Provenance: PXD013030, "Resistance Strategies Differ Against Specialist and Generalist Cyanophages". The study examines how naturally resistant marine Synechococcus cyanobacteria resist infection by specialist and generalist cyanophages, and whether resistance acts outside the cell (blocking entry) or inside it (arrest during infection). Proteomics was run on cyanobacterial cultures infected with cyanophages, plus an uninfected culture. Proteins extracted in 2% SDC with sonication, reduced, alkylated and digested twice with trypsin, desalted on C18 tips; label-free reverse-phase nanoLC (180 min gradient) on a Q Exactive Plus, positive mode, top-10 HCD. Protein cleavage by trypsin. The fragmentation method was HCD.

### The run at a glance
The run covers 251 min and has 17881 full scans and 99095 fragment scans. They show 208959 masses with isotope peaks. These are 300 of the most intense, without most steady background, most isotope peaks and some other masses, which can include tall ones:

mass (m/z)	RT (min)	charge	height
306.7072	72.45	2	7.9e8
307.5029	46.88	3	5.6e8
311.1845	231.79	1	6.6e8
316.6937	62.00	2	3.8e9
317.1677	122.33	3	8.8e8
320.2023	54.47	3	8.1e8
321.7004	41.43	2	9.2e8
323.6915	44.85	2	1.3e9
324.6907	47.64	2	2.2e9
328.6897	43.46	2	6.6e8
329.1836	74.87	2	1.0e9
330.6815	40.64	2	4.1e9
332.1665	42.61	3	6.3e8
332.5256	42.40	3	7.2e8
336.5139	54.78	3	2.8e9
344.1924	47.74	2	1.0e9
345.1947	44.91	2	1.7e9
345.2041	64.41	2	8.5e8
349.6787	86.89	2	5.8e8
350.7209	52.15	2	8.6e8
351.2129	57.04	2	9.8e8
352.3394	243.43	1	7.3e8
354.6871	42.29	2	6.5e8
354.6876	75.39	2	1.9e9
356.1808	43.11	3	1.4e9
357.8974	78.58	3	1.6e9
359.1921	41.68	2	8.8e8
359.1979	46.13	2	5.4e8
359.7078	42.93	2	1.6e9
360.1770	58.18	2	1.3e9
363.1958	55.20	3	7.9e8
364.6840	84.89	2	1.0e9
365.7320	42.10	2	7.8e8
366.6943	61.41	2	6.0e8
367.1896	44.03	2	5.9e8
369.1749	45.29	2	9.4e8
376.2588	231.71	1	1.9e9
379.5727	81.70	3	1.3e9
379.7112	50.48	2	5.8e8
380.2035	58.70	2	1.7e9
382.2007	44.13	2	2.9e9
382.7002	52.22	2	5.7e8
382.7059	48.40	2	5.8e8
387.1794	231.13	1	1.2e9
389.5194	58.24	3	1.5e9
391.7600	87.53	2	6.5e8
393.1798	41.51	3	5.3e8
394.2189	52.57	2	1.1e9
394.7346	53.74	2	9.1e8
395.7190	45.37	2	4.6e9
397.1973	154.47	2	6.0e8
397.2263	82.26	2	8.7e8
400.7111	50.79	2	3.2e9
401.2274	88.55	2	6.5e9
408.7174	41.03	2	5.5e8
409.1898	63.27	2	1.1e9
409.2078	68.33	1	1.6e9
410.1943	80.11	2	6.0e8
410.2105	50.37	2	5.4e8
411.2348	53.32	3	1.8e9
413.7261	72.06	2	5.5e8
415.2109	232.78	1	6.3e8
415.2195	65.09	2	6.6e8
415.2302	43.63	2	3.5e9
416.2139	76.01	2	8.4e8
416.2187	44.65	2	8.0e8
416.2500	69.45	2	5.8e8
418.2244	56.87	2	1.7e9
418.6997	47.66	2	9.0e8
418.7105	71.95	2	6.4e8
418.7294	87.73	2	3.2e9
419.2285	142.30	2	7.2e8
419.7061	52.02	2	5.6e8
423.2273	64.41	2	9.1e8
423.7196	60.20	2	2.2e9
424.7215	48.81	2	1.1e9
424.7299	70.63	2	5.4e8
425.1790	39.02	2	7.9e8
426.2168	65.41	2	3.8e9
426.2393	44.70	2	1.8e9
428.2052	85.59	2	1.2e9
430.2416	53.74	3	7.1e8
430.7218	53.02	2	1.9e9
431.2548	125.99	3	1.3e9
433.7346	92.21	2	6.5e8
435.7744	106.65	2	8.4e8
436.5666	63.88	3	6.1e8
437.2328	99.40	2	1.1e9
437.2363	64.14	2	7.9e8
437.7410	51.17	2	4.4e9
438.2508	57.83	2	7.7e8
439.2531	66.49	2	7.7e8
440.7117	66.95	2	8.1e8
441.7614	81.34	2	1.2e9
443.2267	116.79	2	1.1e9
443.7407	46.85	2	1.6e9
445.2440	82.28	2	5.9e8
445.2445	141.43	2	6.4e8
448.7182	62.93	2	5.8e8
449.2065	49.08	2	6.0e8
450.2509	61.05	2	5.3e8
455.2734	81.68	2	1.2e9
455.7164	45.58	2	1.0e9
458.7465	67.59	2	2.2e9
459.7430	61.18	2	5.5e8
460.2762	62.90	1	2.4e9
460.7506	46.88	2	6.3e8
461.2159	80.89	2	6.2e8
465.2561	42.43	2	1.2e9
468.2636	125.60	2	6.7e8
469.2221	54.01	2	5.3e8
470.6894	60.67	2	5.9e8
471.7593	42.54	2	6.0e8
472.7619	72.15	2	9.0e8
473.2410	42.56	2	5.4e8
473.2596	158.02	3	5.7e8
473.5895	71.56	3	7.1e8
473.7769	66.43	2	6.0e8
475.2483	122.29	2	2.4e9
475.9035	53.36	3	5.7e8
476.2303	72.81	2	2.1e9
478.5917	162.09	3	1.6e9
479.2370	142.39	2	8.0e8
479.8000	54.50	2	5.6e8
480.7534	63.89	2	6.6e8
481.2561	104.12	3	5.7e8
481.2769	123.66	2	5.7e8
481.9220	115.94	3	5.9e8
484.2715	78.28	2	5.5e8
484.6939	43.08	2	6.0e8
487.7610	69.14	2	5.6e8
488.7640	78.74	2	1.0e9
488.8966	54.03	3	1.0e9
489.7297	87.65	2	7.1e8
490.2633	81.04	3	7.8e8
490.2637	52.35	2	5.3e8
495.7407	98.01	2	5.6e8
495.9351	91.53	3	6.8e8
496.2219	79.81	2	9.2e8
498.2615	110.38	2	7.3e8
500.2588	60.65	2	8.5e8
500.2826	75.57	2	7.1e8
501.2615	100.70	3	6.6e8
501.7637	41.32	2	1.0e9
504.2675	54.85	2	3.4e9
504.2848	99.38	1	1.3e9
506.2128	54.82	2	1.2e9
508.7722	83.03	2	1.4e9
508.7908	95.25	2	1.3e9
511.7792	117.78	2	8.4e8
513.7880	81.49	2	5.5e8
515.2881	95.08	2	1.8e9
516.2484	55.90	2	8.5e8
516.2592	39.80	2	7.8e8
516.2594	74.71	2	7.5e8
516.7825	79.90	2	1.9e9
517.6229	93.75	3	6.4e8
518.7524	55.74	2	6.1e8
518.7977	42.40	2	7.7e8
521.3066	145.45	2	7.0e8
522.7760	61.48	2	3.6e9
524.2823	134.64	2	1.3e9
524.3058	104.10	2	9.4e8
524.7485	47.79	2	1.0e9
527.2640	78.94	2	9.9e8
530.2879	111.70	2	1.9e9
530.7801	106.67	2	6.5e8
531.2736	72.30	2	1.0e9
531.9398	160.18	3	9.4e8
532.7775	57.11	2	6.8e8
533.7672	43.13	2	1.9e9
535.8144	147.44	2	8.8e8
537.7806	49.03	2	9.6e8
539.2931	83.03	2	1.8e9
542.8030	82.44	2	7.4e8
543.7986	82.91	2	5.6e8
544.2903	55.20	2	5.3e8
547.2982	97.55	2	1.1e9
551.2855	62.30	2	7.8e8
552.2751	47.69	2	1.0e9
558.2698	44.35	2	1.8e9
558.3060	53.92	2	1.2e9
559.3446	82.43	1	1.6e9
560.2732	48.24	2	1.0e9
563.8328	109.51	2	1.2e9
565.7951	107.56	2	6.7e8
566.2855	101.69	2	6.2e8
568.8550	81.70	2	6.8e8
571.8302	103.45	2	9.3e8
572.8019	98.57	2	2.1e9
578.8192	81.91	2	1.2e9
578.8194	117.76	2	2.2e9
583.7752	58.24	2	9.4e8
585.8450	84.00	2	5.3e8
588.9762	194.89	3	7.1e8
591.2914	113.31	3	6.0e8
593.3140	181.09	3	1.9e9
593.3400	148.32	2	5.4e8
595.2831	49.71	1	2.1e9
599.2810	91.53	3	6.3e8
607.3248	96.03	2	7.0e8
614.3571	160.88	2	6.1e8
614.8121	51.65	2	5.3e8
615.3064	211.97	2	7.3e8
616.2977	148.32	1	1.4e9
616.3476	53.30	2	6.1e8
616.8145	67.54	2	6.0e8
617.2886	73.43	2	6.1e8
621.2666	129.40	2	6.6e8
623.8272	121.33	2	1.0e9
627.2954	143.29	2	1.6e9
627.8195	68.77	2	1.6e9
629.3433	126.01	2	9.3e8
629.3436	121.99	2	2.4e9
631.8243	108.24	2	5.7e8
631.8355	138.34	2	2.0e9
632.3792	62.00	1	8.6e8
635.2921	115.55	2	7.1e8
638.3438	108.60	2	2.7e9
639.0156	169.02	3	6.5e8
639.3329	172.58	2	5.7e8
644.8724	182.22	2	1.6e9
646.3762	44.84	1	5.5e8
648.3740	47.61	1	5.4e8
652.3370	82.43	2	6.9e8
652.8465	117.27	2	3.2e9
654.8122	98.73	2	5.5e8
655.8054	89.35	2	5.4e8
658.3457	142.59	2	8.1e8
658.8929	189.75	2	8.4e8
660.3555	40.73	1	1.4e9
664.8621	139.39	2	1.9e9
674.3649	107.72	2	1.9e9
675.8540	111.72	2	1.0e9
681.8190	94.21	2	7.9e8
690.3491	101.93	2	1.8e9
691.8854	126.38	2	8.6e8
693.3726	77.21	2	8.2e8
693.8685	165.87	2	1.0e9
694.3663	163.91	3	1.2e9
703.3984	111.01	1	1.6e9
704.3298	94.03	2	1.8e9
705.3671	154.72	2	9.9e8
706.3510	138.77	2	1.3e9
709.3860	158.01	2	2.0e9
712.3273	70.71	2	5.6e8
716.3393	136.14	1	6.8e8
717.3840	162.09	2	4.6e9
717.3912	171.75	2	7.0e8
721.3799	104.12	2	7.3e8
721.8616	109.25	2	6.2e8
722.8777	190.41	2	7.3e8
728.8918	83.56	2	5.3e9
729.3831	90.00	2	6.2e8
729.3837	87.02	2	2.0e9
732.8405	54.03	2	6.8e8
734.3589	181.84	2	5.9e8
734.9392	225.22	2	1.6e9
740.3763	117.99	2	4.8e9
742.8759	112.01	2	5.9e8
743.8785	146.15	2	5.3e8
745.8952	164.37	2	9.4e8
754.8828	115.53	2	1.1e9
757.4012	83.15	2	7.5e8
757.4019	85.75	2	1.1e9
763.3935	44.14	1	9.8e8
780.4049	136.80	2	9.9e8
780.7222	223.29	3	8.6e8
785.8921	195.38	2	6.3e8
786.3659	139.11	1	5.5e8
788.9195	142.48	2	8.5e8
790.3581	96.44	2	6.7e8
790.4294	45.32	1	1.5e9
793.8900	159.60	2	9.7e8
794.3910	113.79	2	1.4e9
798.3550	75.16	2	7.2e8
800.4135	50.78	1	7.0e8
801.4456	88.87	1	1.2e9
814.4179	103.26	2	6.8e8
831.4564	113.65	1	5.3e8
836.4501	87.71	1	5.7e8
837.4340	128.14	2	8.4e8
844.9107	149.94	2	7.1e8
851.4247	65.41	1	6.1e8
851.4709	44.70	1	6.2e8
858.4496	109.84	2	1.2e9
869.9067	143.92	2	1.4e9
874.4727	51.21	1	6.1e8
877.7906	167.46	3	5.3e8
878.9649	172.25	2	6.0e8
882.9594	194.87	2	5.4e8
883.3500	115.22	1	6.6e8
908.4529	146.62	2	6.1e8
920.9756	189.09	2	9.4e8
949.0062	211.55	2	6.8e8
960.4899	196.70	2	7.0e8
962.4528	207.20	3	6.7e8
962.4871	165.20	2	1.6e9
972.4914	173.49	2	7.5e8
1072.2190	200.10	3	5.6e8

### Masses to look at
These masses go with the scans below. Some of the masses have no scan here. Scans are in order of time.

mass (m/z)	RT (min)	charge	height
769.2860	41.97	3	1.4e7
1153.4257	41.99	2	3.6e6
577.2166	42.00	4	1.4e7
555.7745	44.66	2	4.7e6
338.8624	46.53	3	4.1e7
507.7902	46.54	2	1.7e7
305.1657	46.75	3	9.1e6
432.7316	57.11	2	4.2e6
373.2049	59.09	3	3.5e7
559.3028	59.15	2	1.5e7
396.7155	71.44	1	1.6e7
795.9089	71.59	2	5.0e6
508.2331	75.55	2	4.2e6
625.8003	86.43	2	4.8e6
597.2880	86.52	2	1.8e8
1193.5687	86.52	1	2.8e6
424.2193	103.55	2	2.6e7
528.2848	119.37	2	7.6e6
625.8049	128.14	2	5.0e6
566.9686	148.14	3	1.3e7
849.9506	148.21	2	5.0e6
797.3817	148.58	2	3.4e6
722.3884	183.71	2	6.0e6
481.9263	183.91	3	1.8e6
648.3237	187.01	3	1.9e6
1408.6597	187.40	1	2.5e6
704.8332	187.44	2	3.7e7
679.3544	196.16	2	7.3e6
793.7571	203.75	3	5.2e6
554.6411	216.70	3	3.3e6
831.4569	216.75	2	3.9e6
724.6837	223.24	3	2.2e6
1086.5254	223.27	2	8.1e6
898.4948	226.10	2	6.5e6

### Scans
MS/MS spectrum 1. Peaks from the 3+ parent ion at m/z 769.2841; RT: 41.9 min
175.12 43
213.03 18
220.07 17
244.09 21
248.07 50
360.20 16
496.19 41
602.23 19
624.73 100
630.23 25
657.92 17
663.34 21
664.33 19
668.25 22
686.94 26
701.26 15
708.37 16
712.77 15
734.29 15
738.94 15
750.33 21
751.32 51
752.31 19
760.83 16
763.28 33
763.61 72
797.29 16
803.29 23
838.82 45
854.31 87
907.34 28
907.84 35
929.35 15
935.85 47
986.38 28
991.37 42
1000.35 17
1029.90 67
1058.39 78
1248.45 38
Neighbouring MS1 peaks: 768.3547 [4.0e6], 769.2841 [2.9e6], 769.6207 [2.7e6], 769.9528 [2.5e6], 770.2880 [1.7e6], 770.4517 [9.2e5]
Peak labels:
* 668.25 = y6
* 797.29 = y7
* 854.31 = y8
* 991.37 = y9
* 496.19 = y9 2+
* 1248.45 = y11
* 624.73 = y11 2+
* 803.29 = y14 2+
* 838.82 = y15 2+
* 907.34 = y16 2+
* 935.85 = y17 2+
* 986.38 = y18 2+
* 657.92 = y18 3+
* 1029.90 = y19 2+
* 248.07 = b2
* 630.23 = b6
* 701.26 = b7
* 929.35 = b9
* 1058.39 = b10
* 1000.35 = b19 2+
* 220.07 = a2
* 602.23 = a6
* 763.28 = precursor-H2O 3+
* 763.61 = precursor-NH3 3+
* 244.09 = internal-NE
* 907.84 = y16 2+ 13C
Sequences that fit: {"SC[Carbamidomethyl]STGHANNEPC[Carbamidomethyl]HGEGSC[Carbamidomethyl]GC[Carbamidomethyl]K": "confident"}

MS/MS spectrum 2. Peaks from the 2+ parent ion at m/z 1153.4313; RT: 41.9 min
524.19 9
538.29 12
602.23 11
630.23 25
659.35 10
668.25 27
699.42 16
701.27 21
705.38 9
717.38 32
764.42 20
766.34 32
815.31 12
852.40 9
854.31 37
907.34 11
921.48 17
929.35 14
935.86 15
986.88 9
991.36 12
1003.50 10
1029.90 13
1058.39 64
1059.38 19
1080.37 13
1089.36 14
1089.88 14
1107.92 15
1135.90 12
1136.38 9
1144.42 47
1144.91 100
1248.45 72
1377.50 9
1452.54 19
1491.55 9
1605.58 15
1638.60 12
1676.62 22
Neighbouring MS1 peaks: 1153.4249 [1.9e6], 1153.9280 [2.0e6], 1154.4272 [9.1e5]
Same neutral mass as scan 1, at another charge and at about the same time. The peaks in common include that scan's b10, y6, y8, y9, y11, y16 2+, y17 2+ and y19 2+.
Peak labels:
* 524.19 = y4
* 668.25 = y6
* 854.31 = y8
* 991.36 = y9
* 1248.45 = y11
* 1377.50 = y12
* 1491.55 = y13
* 1605.58 = y14
* 1676.62 = y15
* 907.34 = y16 2+
* 935.86 = y17 2+
* 1029.90 = y19 2+
* 630.23 = b6
* 701.27 = b7
* 815.31 = b8
* 929.35 = b9
* 1058.39 = b10
* 1452.54 = b13
* 1638.60 = b15
* 1080.37 = b20 2+
* 602.23 = a6
* 1144.42 = precursor-H2O 2+
* 1144.91 = precursor-NH3 2+
Sequences that fit: {"SC[Carbamidomethyl]STGHANNEPC[Carbamidomethyl]HGEGSC[Carbamidomethyl]GC[Carbamidomethyl]K": "confident"}

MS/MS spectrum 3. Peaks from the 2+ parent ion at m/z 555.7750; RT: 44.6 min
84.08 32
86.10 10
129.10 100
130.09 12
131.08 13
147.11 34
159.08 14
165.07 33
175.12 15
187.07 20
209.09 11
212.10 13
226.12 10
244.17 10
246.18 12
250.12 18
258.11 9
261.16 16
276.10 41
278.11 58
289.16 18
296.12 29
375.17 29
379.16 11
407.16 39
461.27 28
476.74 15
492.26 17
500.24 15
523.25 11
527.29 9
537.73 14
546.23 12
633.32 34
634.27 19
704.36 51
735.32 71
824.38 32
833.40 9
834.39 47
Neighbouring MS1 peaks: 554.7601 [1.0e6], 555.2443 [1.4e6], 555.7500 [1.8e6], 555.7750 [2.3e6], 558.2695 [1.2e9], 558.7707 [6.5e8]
Peak labels:
* 147.11 = y1
* 261.16 = y2
* 824.38 = y7
* 476.74 = y8 2+
* 159.08 = b2
* 129.10 = y1-H2O
* 130.09 = y1-NH3
* 131.08 = a2
* 84.08 = imm K-NH3
Sequences that fit: {"SAKN[Deamidated]GYEVNK": "likely"}

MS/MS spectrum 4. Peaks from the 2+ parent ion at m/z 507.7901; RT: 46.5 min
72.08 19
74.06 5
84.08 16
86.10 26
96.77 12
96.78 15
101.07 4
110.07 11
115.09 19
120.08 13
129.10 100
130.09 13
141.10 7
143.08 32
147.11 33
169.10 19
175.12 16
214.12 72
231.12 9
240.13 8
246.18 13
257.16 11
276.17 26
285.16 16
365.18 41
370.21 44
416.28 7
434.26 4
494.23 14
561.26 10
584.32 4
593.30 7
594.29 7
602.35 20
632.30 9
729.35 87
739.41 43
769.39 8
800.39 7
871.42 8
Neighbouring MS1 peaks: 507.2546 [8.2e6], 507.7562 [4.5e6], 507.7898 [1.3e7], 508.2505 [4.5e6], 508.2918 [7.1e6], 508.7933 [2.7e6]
Peak labels:
* 147.11 = y1
* 246.18 = y2
* 416.28 = y4
* 602.35 = y6
* 739.41 = y7
* 370.21 = y7 2+
* 434.26 = y8 2+
* 276.17 = b2
* 129.10 = y1-H2O
* 130.09 = y1-NH3
* 72.08 = imm V
* 84.08 = imm K-NH3
* 110.07 = imm H
* 120.08 = imm F
Sequences that fit: {"FKHADAVVK": "confident"}

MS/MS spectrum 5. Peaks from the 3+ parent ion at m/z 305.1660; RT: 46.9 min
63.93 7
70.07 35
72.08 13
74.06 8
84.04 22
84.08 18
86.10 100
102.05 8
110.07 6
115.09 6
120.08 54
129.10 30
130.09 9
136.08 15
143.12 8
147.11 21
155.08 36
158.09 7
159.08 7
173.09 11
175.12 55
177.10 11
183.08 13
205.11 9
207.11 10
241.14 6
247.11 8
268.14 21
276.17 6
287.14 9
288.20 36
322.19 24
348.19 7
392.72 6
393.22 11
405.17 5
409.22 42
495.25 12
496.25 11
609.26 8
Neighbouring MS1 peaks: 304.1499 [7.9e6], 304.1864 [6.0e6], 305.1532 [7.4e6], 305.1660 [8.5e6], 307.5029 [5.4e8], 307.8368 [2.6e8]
Peak labels:
* 175.12 = y1
* 288.20 = y2
* 393.22 = y6 2+
* 158.09 = y1-NH3
* 268.14 = b2-NH3
* 609.26 = b5-NH3
* 70.07 = imm P
* 84.04 = imm E-H2O
* 86.10 = imm L/I
* 102.05 = imm E
Sequences that fit: {"QRPEDIR": "probable"}

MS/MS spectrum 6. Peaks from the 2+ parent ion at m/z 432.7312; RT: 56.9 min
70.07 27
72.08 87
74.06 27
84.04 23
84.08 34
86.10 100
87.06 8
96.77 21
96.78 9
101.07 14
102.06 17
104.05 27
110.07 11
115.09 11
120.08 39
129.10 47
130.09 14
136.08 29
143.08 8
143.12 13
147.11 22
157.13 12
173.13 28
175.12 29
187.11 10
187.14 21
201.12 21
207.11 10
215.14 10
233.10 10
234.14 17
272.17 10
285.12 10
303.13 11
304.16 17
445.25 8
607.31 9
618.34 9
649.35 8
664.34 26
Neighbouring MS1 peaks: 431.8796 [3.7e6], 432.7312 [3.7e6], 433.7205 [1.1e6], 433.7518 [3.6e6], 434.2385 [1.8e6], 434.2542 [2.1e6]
Peak labels:
* 175.12 = y1
* 607.31 = y5
* 304.16 = y5 2+
* 664.34 = y6
* 201.12 = b2
* 173.13 = a2
* 70.07 = imm P
* 72.08 = imm V
* 74.06 = imm T
* 136.08 = imm Y
Sequences that fit: {"VTGPYATR": "possible"}

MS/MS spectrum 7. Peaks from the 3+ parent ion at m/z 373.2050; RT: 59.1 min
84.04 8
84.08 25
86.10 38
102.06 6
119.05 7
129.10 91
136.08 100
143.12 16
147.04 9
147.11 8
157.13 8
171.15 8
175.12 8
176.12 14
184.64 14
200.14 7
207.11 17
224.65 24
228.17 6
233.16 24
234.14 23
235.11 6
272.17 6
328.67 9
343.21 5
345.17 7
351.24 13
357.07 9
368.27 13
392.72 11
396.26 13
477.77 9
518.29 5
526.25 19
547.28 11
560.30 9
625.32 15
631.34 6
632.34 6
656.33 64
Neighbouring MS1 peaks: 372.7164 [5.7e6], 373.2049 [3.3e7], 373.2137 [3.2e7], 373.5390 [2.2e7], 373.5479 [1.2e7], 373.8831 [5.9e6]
Peak labels:
* 175.12 = y1
* 272.17 = y2
* 343.21 = y3
* 656.33 = y6
* 328.67 = y6 2+
* 392.72 = y7 2+
* 477.77 = y9 2+
* 235.11 = b2
* 207.11 = a2
* 396.26 = internal-AVKP
* 84.04 = imm E-H2O
* 84.08 = imm K-NH3
* 102.06 = imm E
* 136.08 = imm Y
Sequences that fit: {"YAVKPSEAPR": "confident"}

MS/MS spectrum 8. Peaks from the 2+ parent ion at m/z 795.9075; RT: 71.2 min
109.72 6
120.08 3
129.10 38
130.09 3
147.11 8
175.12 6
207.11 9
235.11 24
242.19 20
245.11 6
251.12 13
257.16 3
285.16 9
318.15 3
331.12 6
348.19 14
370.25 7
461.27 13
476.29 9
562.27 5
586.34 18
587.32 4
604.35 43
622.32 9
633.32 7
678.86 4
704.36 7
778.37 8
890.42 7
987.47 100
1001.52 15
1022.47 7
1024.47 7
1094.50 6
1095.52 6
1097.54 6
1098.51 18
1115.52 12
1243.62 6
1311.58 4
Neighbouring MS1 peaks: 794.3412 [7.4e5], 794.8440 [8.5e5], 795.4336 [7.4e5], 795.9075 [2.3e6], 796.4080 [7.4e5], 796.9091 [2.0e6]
Peak labels:
* 147.11 = y1
* 461.27 = y4
* 633.32 = y6
* 704.36 = y7
* 890.42 = y9
* 987.47 = y10
* 1115.52 = y11
* 1243.62 = y12
* 622.32 = y12 2+
* 678.86 = y13 2+
* 235.11 = b2
* 348.19 = b3
* 476.29 = b4
* 604.35 = b5
* 129.10 = y1-H2O
* 130.09 = y1-NH3
* 1097.54 = y11-H2O
* 1098.51 = y11-NH3
* 586.34 = b5-H2O
* 587.32 = b5-NH3
* 207.11 = a2
* 242.19 = internal-LK
* 257.16 = internal-KQ
* 331.12 = internal-DSQ
* 370.25 = internal-LKQ
Sequences that fit: {"AYLKQPGEAGDSQVK": "confident"}

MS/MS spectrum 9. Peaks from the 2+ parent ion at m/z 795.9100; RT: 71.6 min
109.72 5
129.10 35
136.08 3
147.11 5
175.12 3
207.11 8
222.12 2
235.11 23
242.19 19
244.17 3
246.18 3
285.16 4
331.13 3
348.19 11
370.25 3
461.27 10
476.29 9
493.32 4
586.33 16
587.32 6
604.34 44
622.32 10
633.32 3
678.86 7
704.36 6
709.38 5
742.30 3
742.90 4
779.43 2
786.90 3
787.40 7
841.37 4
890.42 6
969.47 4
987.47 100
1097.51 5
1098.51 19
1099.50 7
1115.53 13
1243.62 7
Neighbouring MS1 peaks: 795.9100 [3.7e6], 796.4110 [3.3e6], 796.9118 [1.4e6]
Same precursor as scan 8 and at about the same time. Recurring here: that scan's y6, y7, y9, y10, y11, y12, y12 2+ and y13 2+.
Peak labels:
* 147.11 = y1
* 246.18 = y2
* 461.27 = y4
* 633.32 = y6
* 704.36 = y7
* 890.42 = y9
* 987.47 = y10
* 1115.53 = y11
* 1243.62 = y12
* 622.32 = y12 2+
* 678.86 = y13 2+
* 235.11 = b2
* 348.19 = b3
* 476.29 = b4
* 604.34 = b5
* 129.10 = y1-H2O
* 969.47 = y10-H2O
* 1098.51 = y11-NH3
* 586.33 = b5-H2O
* 587.32 = b5-NH3
* 207.11 = a2
* 786.90 = precursor-H2O 2+
* 787.40 = precursor-NH3 2+
* 242.19 = internal-LK
* 331.13 = internal-DSQ
* 370.25 = internal-LKQ
* 136.08 = imm Y
Sequences that fit: {"AYLKQPGEAGDSQVK": "confident"}

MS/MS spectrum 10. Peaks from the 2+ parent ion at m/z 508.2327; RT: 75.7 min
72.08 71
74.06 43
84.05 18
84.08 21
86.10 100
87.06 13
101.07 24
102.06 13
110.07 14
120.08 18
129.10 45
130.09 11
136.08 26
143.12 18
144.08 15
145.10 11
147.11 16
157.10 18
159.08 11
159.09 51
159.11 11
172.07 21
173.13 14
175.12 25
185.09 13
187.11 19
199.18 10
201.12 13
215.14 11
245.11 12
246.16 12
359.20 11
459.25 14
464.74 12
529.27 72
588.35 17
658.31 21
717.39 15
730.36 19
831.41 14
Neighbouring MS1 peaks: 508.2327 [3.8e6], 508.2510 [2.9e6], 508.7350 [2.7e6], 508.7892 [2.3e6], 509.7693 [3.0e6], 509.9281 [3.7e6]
Peak labels:
* 175.12 = y1
* 246.16 = y2
* 529.27 = y5
* 658.31 = y6
* 172.07 = b2
* 87.06 = a1
* 144.08 = a2
* 84.05 = imm E-H2O
* 102.06 = imm E
* 159.09 = imm W
Sequences that fit: {"[Carbamidomethyl]-GGWEPGEAR": "likely"}

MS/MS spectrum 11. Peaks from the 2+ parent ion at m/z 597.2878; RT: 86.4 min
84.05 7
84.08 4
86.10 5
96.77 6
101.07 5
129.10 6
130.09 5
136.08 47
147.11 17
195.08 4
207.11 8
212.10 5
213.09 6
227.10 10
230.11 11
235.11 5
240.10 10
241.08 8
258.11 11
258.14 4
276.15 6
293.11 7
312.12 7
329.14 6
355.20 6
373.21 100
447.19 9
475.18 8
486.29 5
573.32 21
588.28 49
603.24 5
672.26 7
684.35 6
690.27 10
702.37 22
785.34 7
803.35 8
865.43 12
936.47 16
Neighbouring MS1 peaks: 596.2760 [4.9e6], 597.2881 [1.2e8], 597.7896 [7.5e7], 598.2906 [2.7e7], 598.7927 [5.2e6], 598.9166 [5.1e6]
Peak labels:
* 147.11 = y1
* 276.15 = y2
* 373.21 = y3
* 486.29 = y4
* 573.32 = y5
* 702.37 = y6
* 865.43 = y7
* 936.47 = y8
* 258.11 = b2
* 329.14 = b3
* 129.10 = y1-H2O
* 130.09 = y1-NH3
* 258.14 = y2-H2O
* 355.20 = y3-H2O
* 684.35 = y6-H2O
* 240.10 = b2-H2O
* 241.08 = b2-NH3
* 312.12 = b3-NH3
* 475.18 = b4-NH3
* 603.24 = b5-H2O
* 690.27 = b6-H2O
* 803.35 = b7-H2O
* 101.07 = a1
* 230.11 = a2
* 588.28 = precursor-H2O 2+
* 207.11 = internal-AY-CO
* 227.10 = internal-PE
* 235.11 = internal-AY
* 293.11 = internal-YE
* 84.05 = imm E-H2O
* 84.08 = imm K-NH3
* 86.10 = imm L/I
* 136.08 = imm Y
Sequences that fit: {"QEAYESIPEK": "confident"}

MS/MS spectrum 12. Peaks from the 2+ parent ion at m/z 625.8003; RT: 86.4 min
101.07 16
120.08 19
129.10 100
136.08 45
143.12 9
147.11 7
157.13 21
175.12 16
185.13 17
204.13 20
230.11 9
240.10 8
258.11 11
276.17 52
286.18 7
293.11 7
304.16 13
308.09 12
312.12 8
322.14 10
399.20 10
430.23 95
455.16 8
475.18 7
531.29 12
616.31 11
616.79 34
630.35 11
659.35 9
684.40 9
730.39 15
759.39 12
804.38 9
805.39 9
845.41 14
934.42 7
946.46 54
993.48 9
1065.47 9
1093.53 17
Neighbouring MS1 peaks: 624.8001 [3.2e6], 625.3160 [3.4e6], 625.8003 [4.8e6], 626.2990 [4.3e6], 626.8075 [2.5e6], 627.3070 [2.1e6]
Compared with scan 11, this peptide measures about 57.03 Da heavier. Recurring here: scan 11's b2 and y1. Moved by the same mass: scan 11's y3 to 430.23, y5 to 630.35, y6 to 759.39, y8 to 993.48.
Peak labels:
* 147.11 = y1
* 430.23 = y3
* 630.35 = y5
* 759.39 = y6
* 993.48 = y8
* 258.11 = b2
* 129.10 = y1-H2O
* 240.10 = b2-H2O
* 312.12 = b3-NH3
* 475.18 = b4-NH3
* 101.07 = a1
* 230.11 = a2
* 616.79 = precursor-H2O 2+
* 136.08 = imm Y
Sequences that fit: {"QEAYESIPE[Carbamidomethyl]K": "likely"}

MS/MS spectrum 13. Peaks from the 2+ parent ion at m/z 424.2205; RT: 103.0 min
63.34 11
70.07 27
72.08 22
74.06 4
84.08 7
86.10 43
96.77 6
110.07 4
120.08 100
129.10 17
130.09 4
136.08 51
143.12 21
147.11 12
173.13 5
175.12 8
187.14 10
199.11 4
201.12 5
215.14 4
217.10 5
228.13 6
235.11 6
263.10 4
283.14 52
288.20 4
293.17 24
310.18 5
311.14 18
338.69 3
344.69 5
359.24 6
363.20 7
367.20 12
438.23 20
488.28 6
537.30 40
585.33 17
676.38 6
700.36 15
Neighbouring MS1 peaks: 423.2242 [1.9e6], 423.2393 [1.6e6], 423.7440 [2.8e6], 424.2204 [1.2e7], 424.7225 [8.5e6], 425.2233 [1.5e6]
Peak labels:
* 175.12 = y1
* 288.20 = y2
* 359.24 = y3
* 488.28 = y4
* 585.33 = y5
* 293.17 = y5 2+
* 700.36 = y6
* 263.10 = b2
* 235.11 = a2
* 70.07 = imm P
* 86.10 = imm L/I
* 120.08 = imm F
Sequences that fit: {"FDPEAIR": "confident"}

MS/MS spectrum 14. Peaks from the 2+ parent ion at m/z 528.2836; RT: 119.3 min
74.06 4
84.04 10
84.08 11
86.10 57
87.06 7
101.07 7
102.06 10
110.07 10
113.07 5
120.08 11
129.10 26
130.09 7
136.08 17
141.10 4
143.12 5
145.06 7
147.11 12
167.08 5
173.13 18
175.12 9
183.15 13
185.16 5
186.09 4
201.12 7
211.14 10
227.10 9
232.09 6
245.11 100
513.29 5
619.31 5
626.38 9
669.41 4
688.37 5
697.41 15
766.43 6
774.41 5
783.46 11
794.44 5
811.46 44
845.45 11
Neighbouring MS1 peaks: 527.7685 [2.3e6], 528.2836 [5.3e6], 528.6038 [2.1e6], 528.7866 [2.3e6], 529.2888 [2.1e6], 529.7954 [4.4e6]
Peak labels:
* 245.11 = y2
* 513.29 = b4
* 626.38 = b5
* 697.41 = b6
* 811.46 = b7
* 227.10 = y2-H2O
* 794.44 = b7-NH3
* 669.41 = a6
* 783.46 = a7
* 186.09 = internal-AN
* 84.04 = imm E-H2O
* 86.10 = imm L/I
* 87.06 = imm N
* 102.06 = imm E
Sequences that fit: {"RWVALANPE": "confident"}

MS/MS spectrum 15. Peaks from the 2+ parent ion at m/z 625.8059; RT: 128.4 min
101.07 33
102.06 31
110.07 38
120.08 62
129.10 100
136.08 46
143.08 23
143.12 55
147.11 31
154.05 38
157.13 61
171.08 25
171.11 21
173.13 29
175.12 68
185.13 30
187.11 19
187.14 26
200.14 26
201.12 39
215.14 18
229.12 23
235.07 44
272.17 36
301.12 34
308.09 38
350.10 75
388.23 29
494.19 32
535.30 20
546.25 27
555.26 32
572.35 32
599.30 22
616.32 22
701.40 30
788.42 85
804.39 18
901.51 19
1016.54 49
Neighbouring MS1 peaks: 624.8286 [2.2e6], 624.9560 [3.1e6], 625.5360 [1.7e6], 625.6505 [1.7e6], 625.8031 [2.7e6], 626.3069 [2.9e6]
Peak labels:
* 175.12 = y1
* 388.23 = y4
* 572.35 = y6
* 701.40 = y7
* 788.42 = y8
* 901.51 = y9
* 1016.54 = y10
* 235.07 = b2
* 350.10 = b3
* 171.08 = b2-CH4SO
* 102.06 = imm E
Sequences that fit: {"SM[Oxidation]DLSEAIAAAR": "confident"}

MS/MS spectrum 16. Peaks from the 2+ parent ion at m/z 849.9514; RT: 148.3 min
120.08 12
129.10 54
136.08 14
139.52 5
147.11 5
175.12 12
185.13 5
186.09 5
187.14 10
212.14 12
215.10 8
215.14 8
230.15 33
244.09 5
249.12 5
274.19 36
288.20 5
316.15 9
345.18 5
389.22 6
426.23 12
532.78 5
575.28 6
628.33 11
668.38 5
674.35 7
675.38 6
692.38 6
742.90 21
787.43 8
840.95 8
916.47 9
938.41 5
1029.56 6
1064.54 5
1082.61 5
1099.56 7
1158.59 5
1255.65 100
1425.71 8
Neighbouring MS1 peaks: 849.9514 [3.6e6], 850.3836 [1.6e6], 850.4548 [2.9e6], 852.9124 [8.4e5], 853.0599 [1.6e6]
Peak labels:
* 175.12 = y1
* 274.19 = y2
* 389.22 = y3
* 575.28 = y5
* 674.35 = y6
* 787.43 = y7
* 916.47 = y8
* 1029.56 = y9
* 1158.59 = y10
* 1255.65 = y11
* 628.33 = y11 2+
* 692.38 = y12 2+
* 742.90 = y13 2+
* 215.10 = b2
* 316.15 = b3
* 1425.71 = b13
* 426.23 = b4-H2O
* 840.95 = precursor-H2O 2+
* 212.14 = internal-TK-H2O
* 230.15 = internal-TK
* 345.18 = internal-DTK
Sequences that fit: {"VDTKPELEIVADDVR": "confident"}

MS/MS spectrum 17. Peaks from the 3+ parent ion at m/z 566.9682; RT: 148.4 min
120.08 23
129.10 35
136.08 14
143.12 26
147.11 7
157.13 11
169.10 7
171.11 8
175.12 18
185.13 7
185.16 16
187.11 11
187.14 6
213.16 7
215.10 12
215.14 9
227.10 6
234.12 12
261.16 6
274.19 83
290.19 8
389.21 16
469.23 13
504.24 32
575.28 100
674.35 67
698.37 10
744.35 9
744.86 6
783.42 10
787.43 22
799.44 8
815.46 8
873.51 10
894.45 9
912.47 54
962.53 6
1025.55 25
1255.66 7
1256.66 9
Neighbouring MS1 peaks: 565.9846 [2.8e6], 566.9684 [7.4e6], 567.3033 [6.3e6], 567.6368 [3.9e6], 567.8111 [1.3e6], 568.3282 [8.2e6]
The same neutral mass as scan 16, at another charge and at about the same time. The peaks in common include scan 16's b2, y1, y2, y3, y5, y6, y7 and y11.
Peak labels:
* 175.12 = y1
* 274.19 = y2
* 389.21 = y3
* 504.24 = y4
* 575.28 = y5
* 674.35 = y6
* 787.43 = y7
* 1255.66 = y11
* 215.10 = b2
* 783.42 = b7
* 912.47 = b8
* 1025.55 = b9
* 894.45 = b8-H2O
* 187.11 = a2
* 143.12 = internal-VA-CO
* 171.11 = internal-VA
* 185.16 = internal-IV-CO
* 213.16 = internal-IV
* 227.10 = internal-PE
* 469.23 = internal-PELE
* 1256.66 = y11 13C
Sequences that fit: {"VDTKPELEIVADDVR": "confident"}

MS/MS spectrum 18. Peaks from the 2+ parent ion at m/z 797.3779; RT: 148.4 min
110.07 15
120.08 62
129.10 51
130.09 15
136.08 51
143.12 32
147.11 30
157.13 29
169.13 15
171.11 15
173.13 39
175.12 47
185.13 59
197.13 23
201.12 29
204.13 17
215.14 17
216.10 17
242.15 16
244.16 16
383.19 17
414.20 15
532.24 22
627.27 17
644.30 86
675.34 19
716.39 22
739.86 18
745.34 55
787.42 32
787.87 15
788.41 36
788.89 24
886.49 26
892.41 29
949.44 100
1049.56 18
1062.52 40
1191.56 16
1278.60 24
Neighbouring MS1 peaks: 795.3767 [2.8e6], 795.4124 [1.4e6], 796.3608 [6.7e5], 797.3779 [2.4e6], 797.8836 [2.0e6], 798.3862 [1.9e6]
Peak labels:
* 147.11 = y1
* 204.13 = y2
* 644.30 = y6
* 745.34 = y7
* 892.41 = y8
* 949.44 = y9
* 1062.52 = y10
* 1191.56 = y11
* 185.13 = b2
* 532.24 = b5
* 129.10 = y1-H2O
* 130.09 = y1-NH3
* 627.27 = y6-NH3
* 157.13 = a2
* 143.12 = internal-LG-CO
* 171.11 = internal-LG
* 120.08 = imm F
Sequences that fit: {"IAMSELGFTPNNDGK": "probable"}

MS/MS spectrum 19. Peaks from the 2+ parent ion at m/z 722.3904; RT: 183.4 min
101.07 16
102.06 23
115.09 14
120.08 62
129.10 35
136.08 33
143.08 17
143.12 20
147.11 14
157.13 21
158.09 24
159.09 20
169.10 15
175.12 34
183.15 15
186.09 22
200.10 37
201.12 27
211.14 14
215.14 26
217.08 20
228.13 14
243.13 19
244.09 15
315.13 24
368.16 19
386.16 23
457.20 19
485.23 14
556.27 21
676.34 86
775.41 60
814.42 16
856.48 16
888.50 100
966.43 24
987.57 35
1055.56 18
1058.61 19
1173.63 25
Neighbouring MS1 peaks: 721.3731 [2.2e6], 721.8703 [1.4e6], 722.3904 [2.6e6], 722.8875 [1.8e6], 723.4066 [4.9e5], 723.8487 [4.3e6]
Peak labels:
* 175.12 = y1
* 676.34 = y6
* 775.41 = y7
* 888.50 = y8
* 987.57 = y9
* 1058.61 = y10
* 1173.63 = y11
* 143.08 = b2
* 200.10 = b3
* 386.16 = b5
* 457.20 = b6
* 556.27 = b7
* 158.09 = y1-NH3
* 368.16 = b5-H2O
* 115.09 = a2
* 244.09 = internal-GAD
* 315.13 = internal-AGAD
* 102.06 = imm E
Sequences that fit: {"AAGADAVLVGEALMR": "probable"}

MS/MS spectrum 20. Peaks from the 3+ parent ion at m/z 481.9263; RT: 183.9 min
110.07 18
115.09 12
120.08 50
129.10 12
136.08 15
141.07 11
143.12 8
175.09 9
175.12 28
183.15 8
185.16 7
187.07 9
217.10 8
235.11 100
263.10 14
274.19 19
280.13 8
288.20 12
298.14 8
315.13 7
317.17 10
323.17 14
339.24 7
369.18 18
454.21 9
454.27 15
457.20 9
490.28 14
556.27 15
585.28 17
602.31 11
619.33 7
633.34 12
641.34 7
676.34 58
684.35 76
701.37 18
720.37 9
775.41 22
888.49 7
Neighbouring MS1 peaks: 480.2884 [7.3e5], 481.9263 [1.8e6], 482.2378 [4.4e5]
Same neutral mass as scan 19, at another charge. Recurring here: scan 19's b6, b7, y1, y6, y7 and y8.
Peak labels:
* 175.12 = y1
* 490.28 = y4
* 619.33 = y5
* 676.34 = y6
* 775.41 = y7
* 888.49 = y8
* 457.20 = b6
* 556.27 = b7
* 115.09 = a2
* 315.13 = internal-AGAD
Sequences that fit: {"AAGADAVLVGEALMR": "confident"}

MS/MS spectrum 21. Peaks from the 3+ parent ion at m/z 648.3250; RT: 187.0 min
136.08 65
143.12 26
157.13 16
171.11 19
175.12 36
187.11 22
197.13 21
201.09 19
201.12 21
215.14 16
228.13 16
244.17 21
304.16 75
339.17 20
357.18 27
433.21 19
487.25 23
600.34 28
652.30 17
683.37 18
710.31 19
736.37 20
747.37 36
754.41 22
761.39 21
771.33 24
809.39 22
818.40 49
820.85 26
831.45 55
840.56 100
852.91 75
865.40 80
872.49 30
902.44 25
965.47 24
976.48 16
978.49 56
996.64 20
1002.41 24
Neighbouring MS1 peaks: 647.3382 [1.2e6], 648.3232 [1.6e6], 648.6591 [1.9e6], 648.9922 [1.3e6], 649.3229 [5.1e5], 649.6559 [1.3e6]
Peak labels:
* 244.17 = y2
* 487.25 = y4
* 600.34 = y5
* 747.37 = y6
* 818.40 = y7
* 965.47 = y8
* 304.16 = b5 2+
* 736.37 = b6
* 865.40 = b7
* 433.21 = b7 2+
* 978.49 = b8
* 683.37 = y6-CH4SO
* 754.41 = y7-CH4SO
* 339.17 = internal-IEN-H2O
* 357.18 = internal-IEN
Sequences that fit: {"VLEH[Carbamidomethyl]AEEIFAM[Oxidation]IENPK": "unlikely", "[Carbamidomethyl]-VLEHAEEIFAM[Oxidation]IENPK": "unlikely", "VLE[Carbamidomethyl]HAEEIFAM[Oxidation]IENPK": "unlikely", "VLEHAE[Carbamidomethyl]EIFAM[Oxidation]IENPK": "unlikely"}
The fragments leave the site open.

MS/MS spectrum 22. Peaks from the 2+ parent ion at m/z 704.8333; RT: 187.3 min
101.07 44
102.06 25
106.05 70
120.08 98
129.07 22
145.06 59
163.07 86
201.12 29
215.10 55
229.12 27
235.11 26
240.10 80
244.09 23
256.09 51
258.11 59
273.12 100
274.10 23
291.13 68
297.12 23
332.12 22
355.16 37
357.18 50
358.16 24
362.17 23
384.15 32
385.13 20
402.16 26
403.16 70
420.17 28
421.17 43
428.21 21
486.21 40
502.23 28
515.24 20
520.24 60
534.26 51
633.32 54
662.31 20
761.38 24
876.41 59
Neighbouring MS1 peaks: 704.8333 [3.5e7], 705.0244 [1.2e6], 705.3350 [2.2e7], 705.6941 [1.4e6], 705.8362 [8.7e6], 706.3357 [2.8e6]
Peak labels:
* 106.05 = y1
* 163.07 = y2
* 291.13 = y3
* 420.17 = y4
* 215.10 = b2
* 362.17 = b3
* 520.24 = b5
* 633.32 = b6
* 761.38 = b7
* 876.41 = b8
* 145.06 = y2-H2O
* 273.12 = y3-H2O
* 274.10 = y3-NH3
* 402.16 = y4-H2O
* 515.24 = y5-H2O
* 502.23 = b5-H2O
* 201.12 = internal-DI-CO
* 229.12 = internal-DI
* 235.11 = internal-FS
* 240.10 = internal-EQ-H2O
* 244.09 = internal-QD
* 258.11 = internal-EQ
* 357.18 = internal-LQD
* 358.16 = internal-DIE
* 421.17 = internal-DFSA
* 428.21 = internal-ALQD
* 101.07 = imm Q
* 102.06 = imm E
* 120.08 = imm F
Sequences that fit: {"VDFSALQDIEQGS": "confident"}

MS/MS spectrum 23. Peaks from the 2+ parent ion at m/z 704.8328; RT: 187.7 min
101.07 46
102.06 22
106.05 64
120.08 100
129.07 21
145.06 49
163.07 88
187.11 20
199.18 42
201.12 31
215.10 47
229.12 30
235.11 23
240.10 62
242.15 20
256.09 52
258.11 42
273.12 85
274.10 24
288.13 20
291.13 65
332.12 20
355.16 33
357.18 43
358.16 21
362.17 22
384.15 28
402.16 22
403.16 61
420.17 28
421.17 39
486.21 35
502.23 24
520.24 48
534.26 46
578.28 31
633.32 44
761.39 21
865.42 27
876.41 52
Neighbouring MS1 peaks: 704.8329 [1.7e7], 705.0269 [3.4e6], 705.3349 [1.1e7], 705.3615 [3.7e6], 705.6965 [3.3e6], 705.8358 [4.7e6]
Same precursor as scan 22 and at about the same time. The peaks in common include scan 22's b5, b6, b7, b8, y1, y2, y3 and y4.
Peak labels:
* 106.05 = y1
* 163.07 = y2
* 291.13 = y3
* 420.17 = y4
* 215.10 = b2
* 362.17 = b3
* 520.24 = b5
* 633.32 = b6
* 761.39 = b7
* 876.41 = b8
* 145.06 = y2-H2O
* 273.12 = y3-H2O
* 274.10 = y3-NH3
* 402.16 = y4-H2O
* 502.23 = b5-H2O
* 187.11 = a2
* 201.12 = internal-DI-CO
* 229.12 = internal-DI
* 235.11 = internal-FS
* 240.10 = internal-EQ-H2O
* 242.15 = internal-LQ
* 258.11 = internal-EQ
* 357.18 = internal-LQD
* 358.16 = internal-DIE
* 421.17 = internal-DFSA
* 101.07 = imm Q
* 102.06 = imm E
* 120.08 = imm F
Sequences that fit: {"VDFSALQDIEQGS": "confident"}

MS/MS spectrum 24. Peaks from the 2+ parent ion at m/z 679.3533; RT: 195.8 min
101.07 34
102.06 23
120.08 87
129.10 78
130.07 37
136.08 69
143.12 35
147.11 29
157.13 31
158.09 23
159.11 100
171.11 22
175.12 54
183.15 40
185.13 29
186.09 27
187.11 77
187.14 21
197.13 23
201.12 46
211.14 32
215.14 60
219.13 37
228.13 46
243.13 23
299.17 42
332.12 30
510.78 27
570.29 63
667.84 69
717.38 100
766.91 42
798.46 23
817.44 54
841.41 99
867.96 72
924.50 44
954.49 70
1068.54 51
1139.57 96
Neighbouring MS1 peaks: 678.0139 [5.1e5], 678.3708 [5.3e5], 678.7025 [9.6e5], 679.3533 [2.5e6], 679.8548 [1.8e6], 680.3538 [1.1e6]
Peak labels:
* 219.13 = y2
* 841.41 = b7
* 954.49 = b8
* 1068.54 = b9
* 1139.57 = b10
* 570.29 = b10 2+
* 201.12 = y2-H2O
* 299.17 = internal-AIN
* 136.08 = imm Y
Sequences that fit: {"KSYLDYAINALS": "probable"}

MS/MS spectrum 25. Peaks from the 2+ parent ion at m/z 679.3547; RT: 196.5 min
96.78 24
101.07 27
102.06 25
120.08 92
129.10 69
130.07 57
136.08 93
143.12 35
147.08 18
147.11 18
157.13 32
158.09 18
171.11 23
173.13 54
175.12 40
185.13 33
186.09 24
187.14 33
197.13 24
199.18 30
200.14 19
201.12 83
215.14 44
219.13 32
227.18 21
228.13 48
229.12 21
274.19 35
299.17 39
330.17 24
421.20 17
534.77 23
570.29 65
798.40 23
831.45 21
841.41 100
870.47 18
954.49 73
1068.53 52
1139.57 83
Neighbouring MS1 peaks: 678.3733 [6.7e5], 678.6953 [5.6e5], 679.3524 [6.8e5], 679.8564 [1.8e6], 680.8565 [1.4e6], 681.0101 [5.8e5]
Same precursor as scan 24. Recurring here: scan 24's b7, b8, b9, b10, b10 2+ and y2.
Peak labels:
* 219.13 = y2
* 841.41 = b7
* 421.20 = b7 2+
* 954.49 = b8
* 1068.53 = b9
* 534.77 = b9 2+
* 1139.57 = b10
* 570.29 = b10 2+
* 201.12 = y2-H2O
* 299.17 = internal-AIN
* 136.08 = imm Y
Sequences that fit: {"KSYLDYAINALS": "likely"}

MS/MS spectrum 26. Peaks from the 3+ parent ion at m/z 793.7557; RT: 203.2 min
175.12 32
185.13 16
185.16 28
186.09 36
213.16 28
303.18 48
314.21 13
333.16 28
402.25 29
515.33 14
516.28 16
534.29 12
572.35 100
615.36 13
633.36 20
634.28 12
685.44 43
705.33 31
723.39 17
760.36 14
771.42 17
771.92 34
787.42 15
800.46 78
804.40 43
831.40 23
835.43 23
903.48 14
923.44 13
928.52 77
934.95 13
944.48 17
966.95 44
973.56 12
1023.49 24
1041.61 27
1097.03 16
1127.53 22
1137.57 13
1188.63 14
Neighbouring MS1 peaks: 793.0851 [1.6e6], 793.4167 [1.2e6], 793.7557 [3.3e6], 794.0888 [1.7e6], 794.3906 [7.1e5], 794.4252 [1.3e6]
Peak labels:
* 175.12 = y1
* 303.18 = y3
* 402.25 = y4
* 515.33 = y5
* 572.35 = y6
* 685.44 = y7
* 800.46 = y8
* 928.52 = y9
* 1041.61 = y10
* 1188.63 = y11
* 213.16 = b2
* 314.21 = b3
* 534.29 = b5
* 633.36 = b6
* 516.28 = b5-H2O
* 615.36 = b6-H2O
* 185.16 = a2
* 185.13 = internal-LA
Sequences that fit: {"LVTYGVLAGSTEM[Oxidation]IQDIGLVGAR": "confident"}

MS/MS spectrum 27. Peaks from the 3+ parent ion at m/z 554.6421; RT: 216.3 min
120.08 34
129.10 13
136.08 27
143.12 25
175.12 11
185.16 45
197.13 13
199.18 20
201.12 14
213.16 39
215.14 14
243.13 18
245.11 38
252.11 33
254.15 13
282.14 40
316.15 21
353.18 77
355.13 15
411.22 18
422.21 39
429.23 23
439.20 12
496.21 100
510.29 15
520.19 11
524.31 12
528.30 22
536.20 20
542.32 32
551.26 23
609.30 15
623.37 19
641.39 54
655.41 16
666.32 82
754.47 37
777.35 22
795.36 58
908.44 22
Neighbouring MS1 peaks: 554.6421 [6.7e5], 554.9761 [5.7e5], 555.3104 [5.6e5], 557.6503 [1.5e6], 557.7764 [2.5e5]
Peak labels:
* 245.11 = y2
* 439.20 = y4
* 496.21 = y5
* 609.30 = y6
* 666.32 = y7
* 795.36 = y8
* 908.44 = y9
* 213.16 = b2
* 542.32 = b5
* 641.39 = b6
* 754.47 = b7
* 777.35 = y8-H2O
* 524.31 = b5-H2O
* 623.37 = b6-H2O
* 185.16 = a2
* 201.12 = internal-IS
* 215.14 = internal-IE-CO
* 243.13 = internal-IE
* 252.11 = internal-GGH
* 316.15 = internal-SEV
* 429.23 = internal-ISEV
Sequences that fit: {"VLISEVLIEGIGGHPE": "confident"}

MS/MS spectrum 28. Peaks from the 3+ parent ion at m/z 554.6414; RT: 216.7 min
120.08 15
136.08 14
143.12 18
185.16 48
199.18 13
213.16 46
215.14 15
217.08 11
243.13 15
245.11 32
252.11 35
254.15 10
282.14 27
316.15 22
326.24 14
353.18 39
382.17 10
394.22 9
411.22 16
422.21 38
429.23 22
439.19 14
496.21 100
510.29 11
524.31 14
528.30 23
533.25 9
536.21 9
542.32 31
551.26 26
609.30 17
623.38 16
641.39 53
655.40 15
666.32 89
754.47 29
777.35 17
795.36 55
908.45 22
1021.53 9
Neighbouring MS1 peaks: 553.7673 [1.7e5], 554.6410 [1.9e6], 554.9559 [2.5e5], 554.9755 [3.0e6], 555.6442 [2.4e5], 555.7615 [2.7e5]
The same precursor as scan 27 and at about the same time. Shared peaks include that scan's b7, y2, y4, y5, y6, y7, y8 and y9.
Peak labels:
* 245.11 = y2
* 382.17 = y3
* 439.19 = y4
* 496.21 = y5
* 609.30 = y6
* 666.32 = y7
* 795.36 = y8
* 908.45 = y9
* 1021.53 = y10
* 213.16 = b2
* 326.24 = b3
* 542.32 = b5
* 641.39 = b6
* 754.47 = b7
* 777.35 = y8-H2O
* 524.31 = b5-H2O
* 623.38 = b6-H2O
* 185.16 = a2
* 215.14 = internal-IE-CO
* 217.08 = internal-SE
* 243.13 = internal-IE
* 252.11 = internal-GGH
* 316.15 = internal-SEV
* 429.23 = internal-ISEV
Sequences that fit: {"VLISEVLIEGIGGHPE": "confident"}

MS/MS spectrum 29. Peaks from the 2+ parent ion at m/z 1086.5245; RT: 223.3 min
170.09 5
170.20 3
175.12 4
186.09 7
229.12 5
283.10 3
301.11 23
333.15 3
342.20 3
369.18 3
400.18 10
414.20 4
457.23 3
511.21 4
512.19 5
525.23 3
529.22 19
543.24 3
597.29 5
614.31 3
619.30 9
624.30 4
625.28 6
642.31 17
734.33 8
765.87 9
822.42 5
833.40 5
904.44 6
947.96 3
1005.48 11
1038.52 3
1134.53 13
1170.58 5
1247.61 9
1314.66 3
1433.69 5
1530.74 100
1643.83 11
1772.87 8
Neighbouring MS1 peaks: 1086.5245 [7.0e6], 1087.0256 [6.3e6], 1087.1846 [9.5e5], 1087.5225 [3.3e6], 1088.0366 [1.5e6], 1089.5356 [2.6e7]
Peak labels:
* 175.12 = y1
* 619.30 = y5
* 734.33 = y6
* 833.40 = y7
* 904.44 = y8
* 1005.48 = y9
* 1134.53 = y10
* 1247.61 = y11
* 1433.69 = y12
* 1530.74 = y13
* 765.87 = y13 2+
* 1643.83 = y14
* 822.42 = y14 2+
* 1772.87 = y15
* 301.11 = b3
* 400.18 = b4
* 529.22 = b5
* 642.31 = b6
* 1038.52 = b9
* 283.10 = b3-H2O
* 511.21 = b5-H2O
* 512.19 = b5-NH3
* 625.28 = b6-NH3
* 614.31 = a6
* 186.09 = internal-GQ
* 229.12 = internal-VE
* 342.20 = internal-VEL
* 414.20 = internal-GQVE
Sequences that fit: {"DGQVELPWLETAVDSEVER": "confident"}

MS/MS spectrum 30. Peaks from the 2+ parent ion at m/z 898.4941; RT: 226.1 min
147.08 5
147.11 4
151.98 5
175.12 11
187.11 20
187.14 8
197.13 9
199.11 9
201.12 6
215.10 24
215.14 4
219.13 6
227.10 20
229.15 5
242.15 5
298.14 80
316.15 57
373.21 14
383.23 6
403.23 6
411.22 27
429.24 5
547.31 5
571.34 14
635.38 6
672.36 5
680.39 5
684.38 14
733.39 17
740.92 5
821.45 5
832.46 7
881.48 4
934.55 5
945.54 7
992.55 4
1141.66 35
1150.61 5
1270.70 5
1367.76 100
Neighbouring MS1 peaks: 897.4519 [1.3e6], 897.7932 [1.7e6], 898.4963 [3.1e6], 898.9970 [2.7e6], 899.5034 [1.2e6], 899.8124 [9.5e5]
Peak labels:
* 147.11 = y1
* 547.31 = y5
* 733.39 = y6
* 832.46 = y7
* 945.54 = y8
* 1141.66 = y10
* 571.34 = y10 2+
* 1270.70 = y11
* 1367.76 = y12
* 684.38 = y12 2+
* 740.92 = y13 2+
* 215.10 = b2
* 316.15 = b3
* 429.24 = b4
* 201.12 = y2-NH3
* 298.14 = b3-H2O
* 411.22 = b4-H2O
* 187.11 = a2
* 197.13 = internal-PV
* 199.11 = internal-PE-CO
* 227.10 = internal-PE
Sequences that fit: {"DVTLPEPVLVWLTDAK": "confident"}

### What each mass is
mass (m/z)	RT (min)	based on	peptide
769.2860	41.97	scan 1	SC[Carbamidomethyl]STGHANNEPC[Carbamidomethyl]HGEGSC[Carbamidomethyl]GC[Carbamidomethyl]K
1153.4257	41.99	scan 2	SC[Carbamidomethyl]STGHANNEPC[Carbamidomethyl]HGEGSC[Carbamidomethyl]GC[Carbamidomethyl]K
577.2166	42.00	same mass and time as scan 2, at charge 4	SC[Carbamidomethyl]STGHANNEPC[Carbamidomethyl]HGEGSC[Carbamidomethyl]GC[Carbamidomethyl]K
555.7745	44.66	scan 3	SAKN[Deamidated]GYEVNK (uncertain)
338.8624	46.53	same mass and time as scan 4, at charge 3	FKHADAVVK
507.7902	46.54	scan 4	FKHADAVVK
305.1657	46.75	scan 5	QRPEDIR
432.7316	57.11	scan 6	VTGPYATR (only a guess)
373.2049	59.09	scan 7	YAVKPSEAPR
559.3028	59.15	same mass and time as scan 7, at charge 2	YAVKPSEAPR
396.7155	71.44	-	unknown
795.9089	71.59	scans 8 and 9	AYLKQPGEAGDSQVK
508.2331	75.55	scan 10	[Carbamidomethyl]-GGWEPGEAR (uncertain)
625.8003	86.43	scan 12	QEAYESIPE[Carbamidomethyl]K (uncertain)
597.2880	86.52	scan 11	QEAYESIPEK
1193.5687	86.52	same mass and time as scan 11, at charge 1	QEAYESIPEK
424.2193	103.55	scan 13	FDPEAIR
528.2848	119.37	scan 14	RWVALANPE
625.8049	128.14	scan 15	SM[Oxidation]DLSEAIAAAR
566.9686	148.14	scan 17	VDTKPELEIVADDVR
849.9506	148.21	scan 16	VDTKPELEIVADDVR
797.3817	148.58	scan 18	IAMSELGFTPNNDGK
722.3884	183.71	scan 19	AAGADAVLVGEALMR
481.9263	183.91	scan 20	AAGADAVLVGEALMR
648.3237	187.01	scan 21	VLEH[Carbamidomethyl]AEEIFAM[Oxidation]IENPK (only a guess)
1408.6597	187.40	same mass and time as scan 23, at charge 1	VDFSALQDIEQGS
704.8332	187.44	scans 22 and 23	VDFSALQDIEQGS
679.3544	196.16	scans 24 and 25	KSYLDYAINALS
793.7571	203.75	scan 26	LVTYGVLAGSTEM[Oxidation]IQDIGLVGAR
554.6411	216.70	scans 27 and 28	VLISEVLIEGIGGHPE
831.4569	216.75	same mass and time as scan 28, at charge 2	VLISEVLIEGIGGHPE
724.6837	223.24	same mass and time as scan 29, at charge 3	DGQVELPWLETAVDSEVER
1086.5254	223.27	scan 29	DGQVELPWLETAVDSEVER
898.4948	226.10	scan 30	DVTLPEPVLVWLTDAK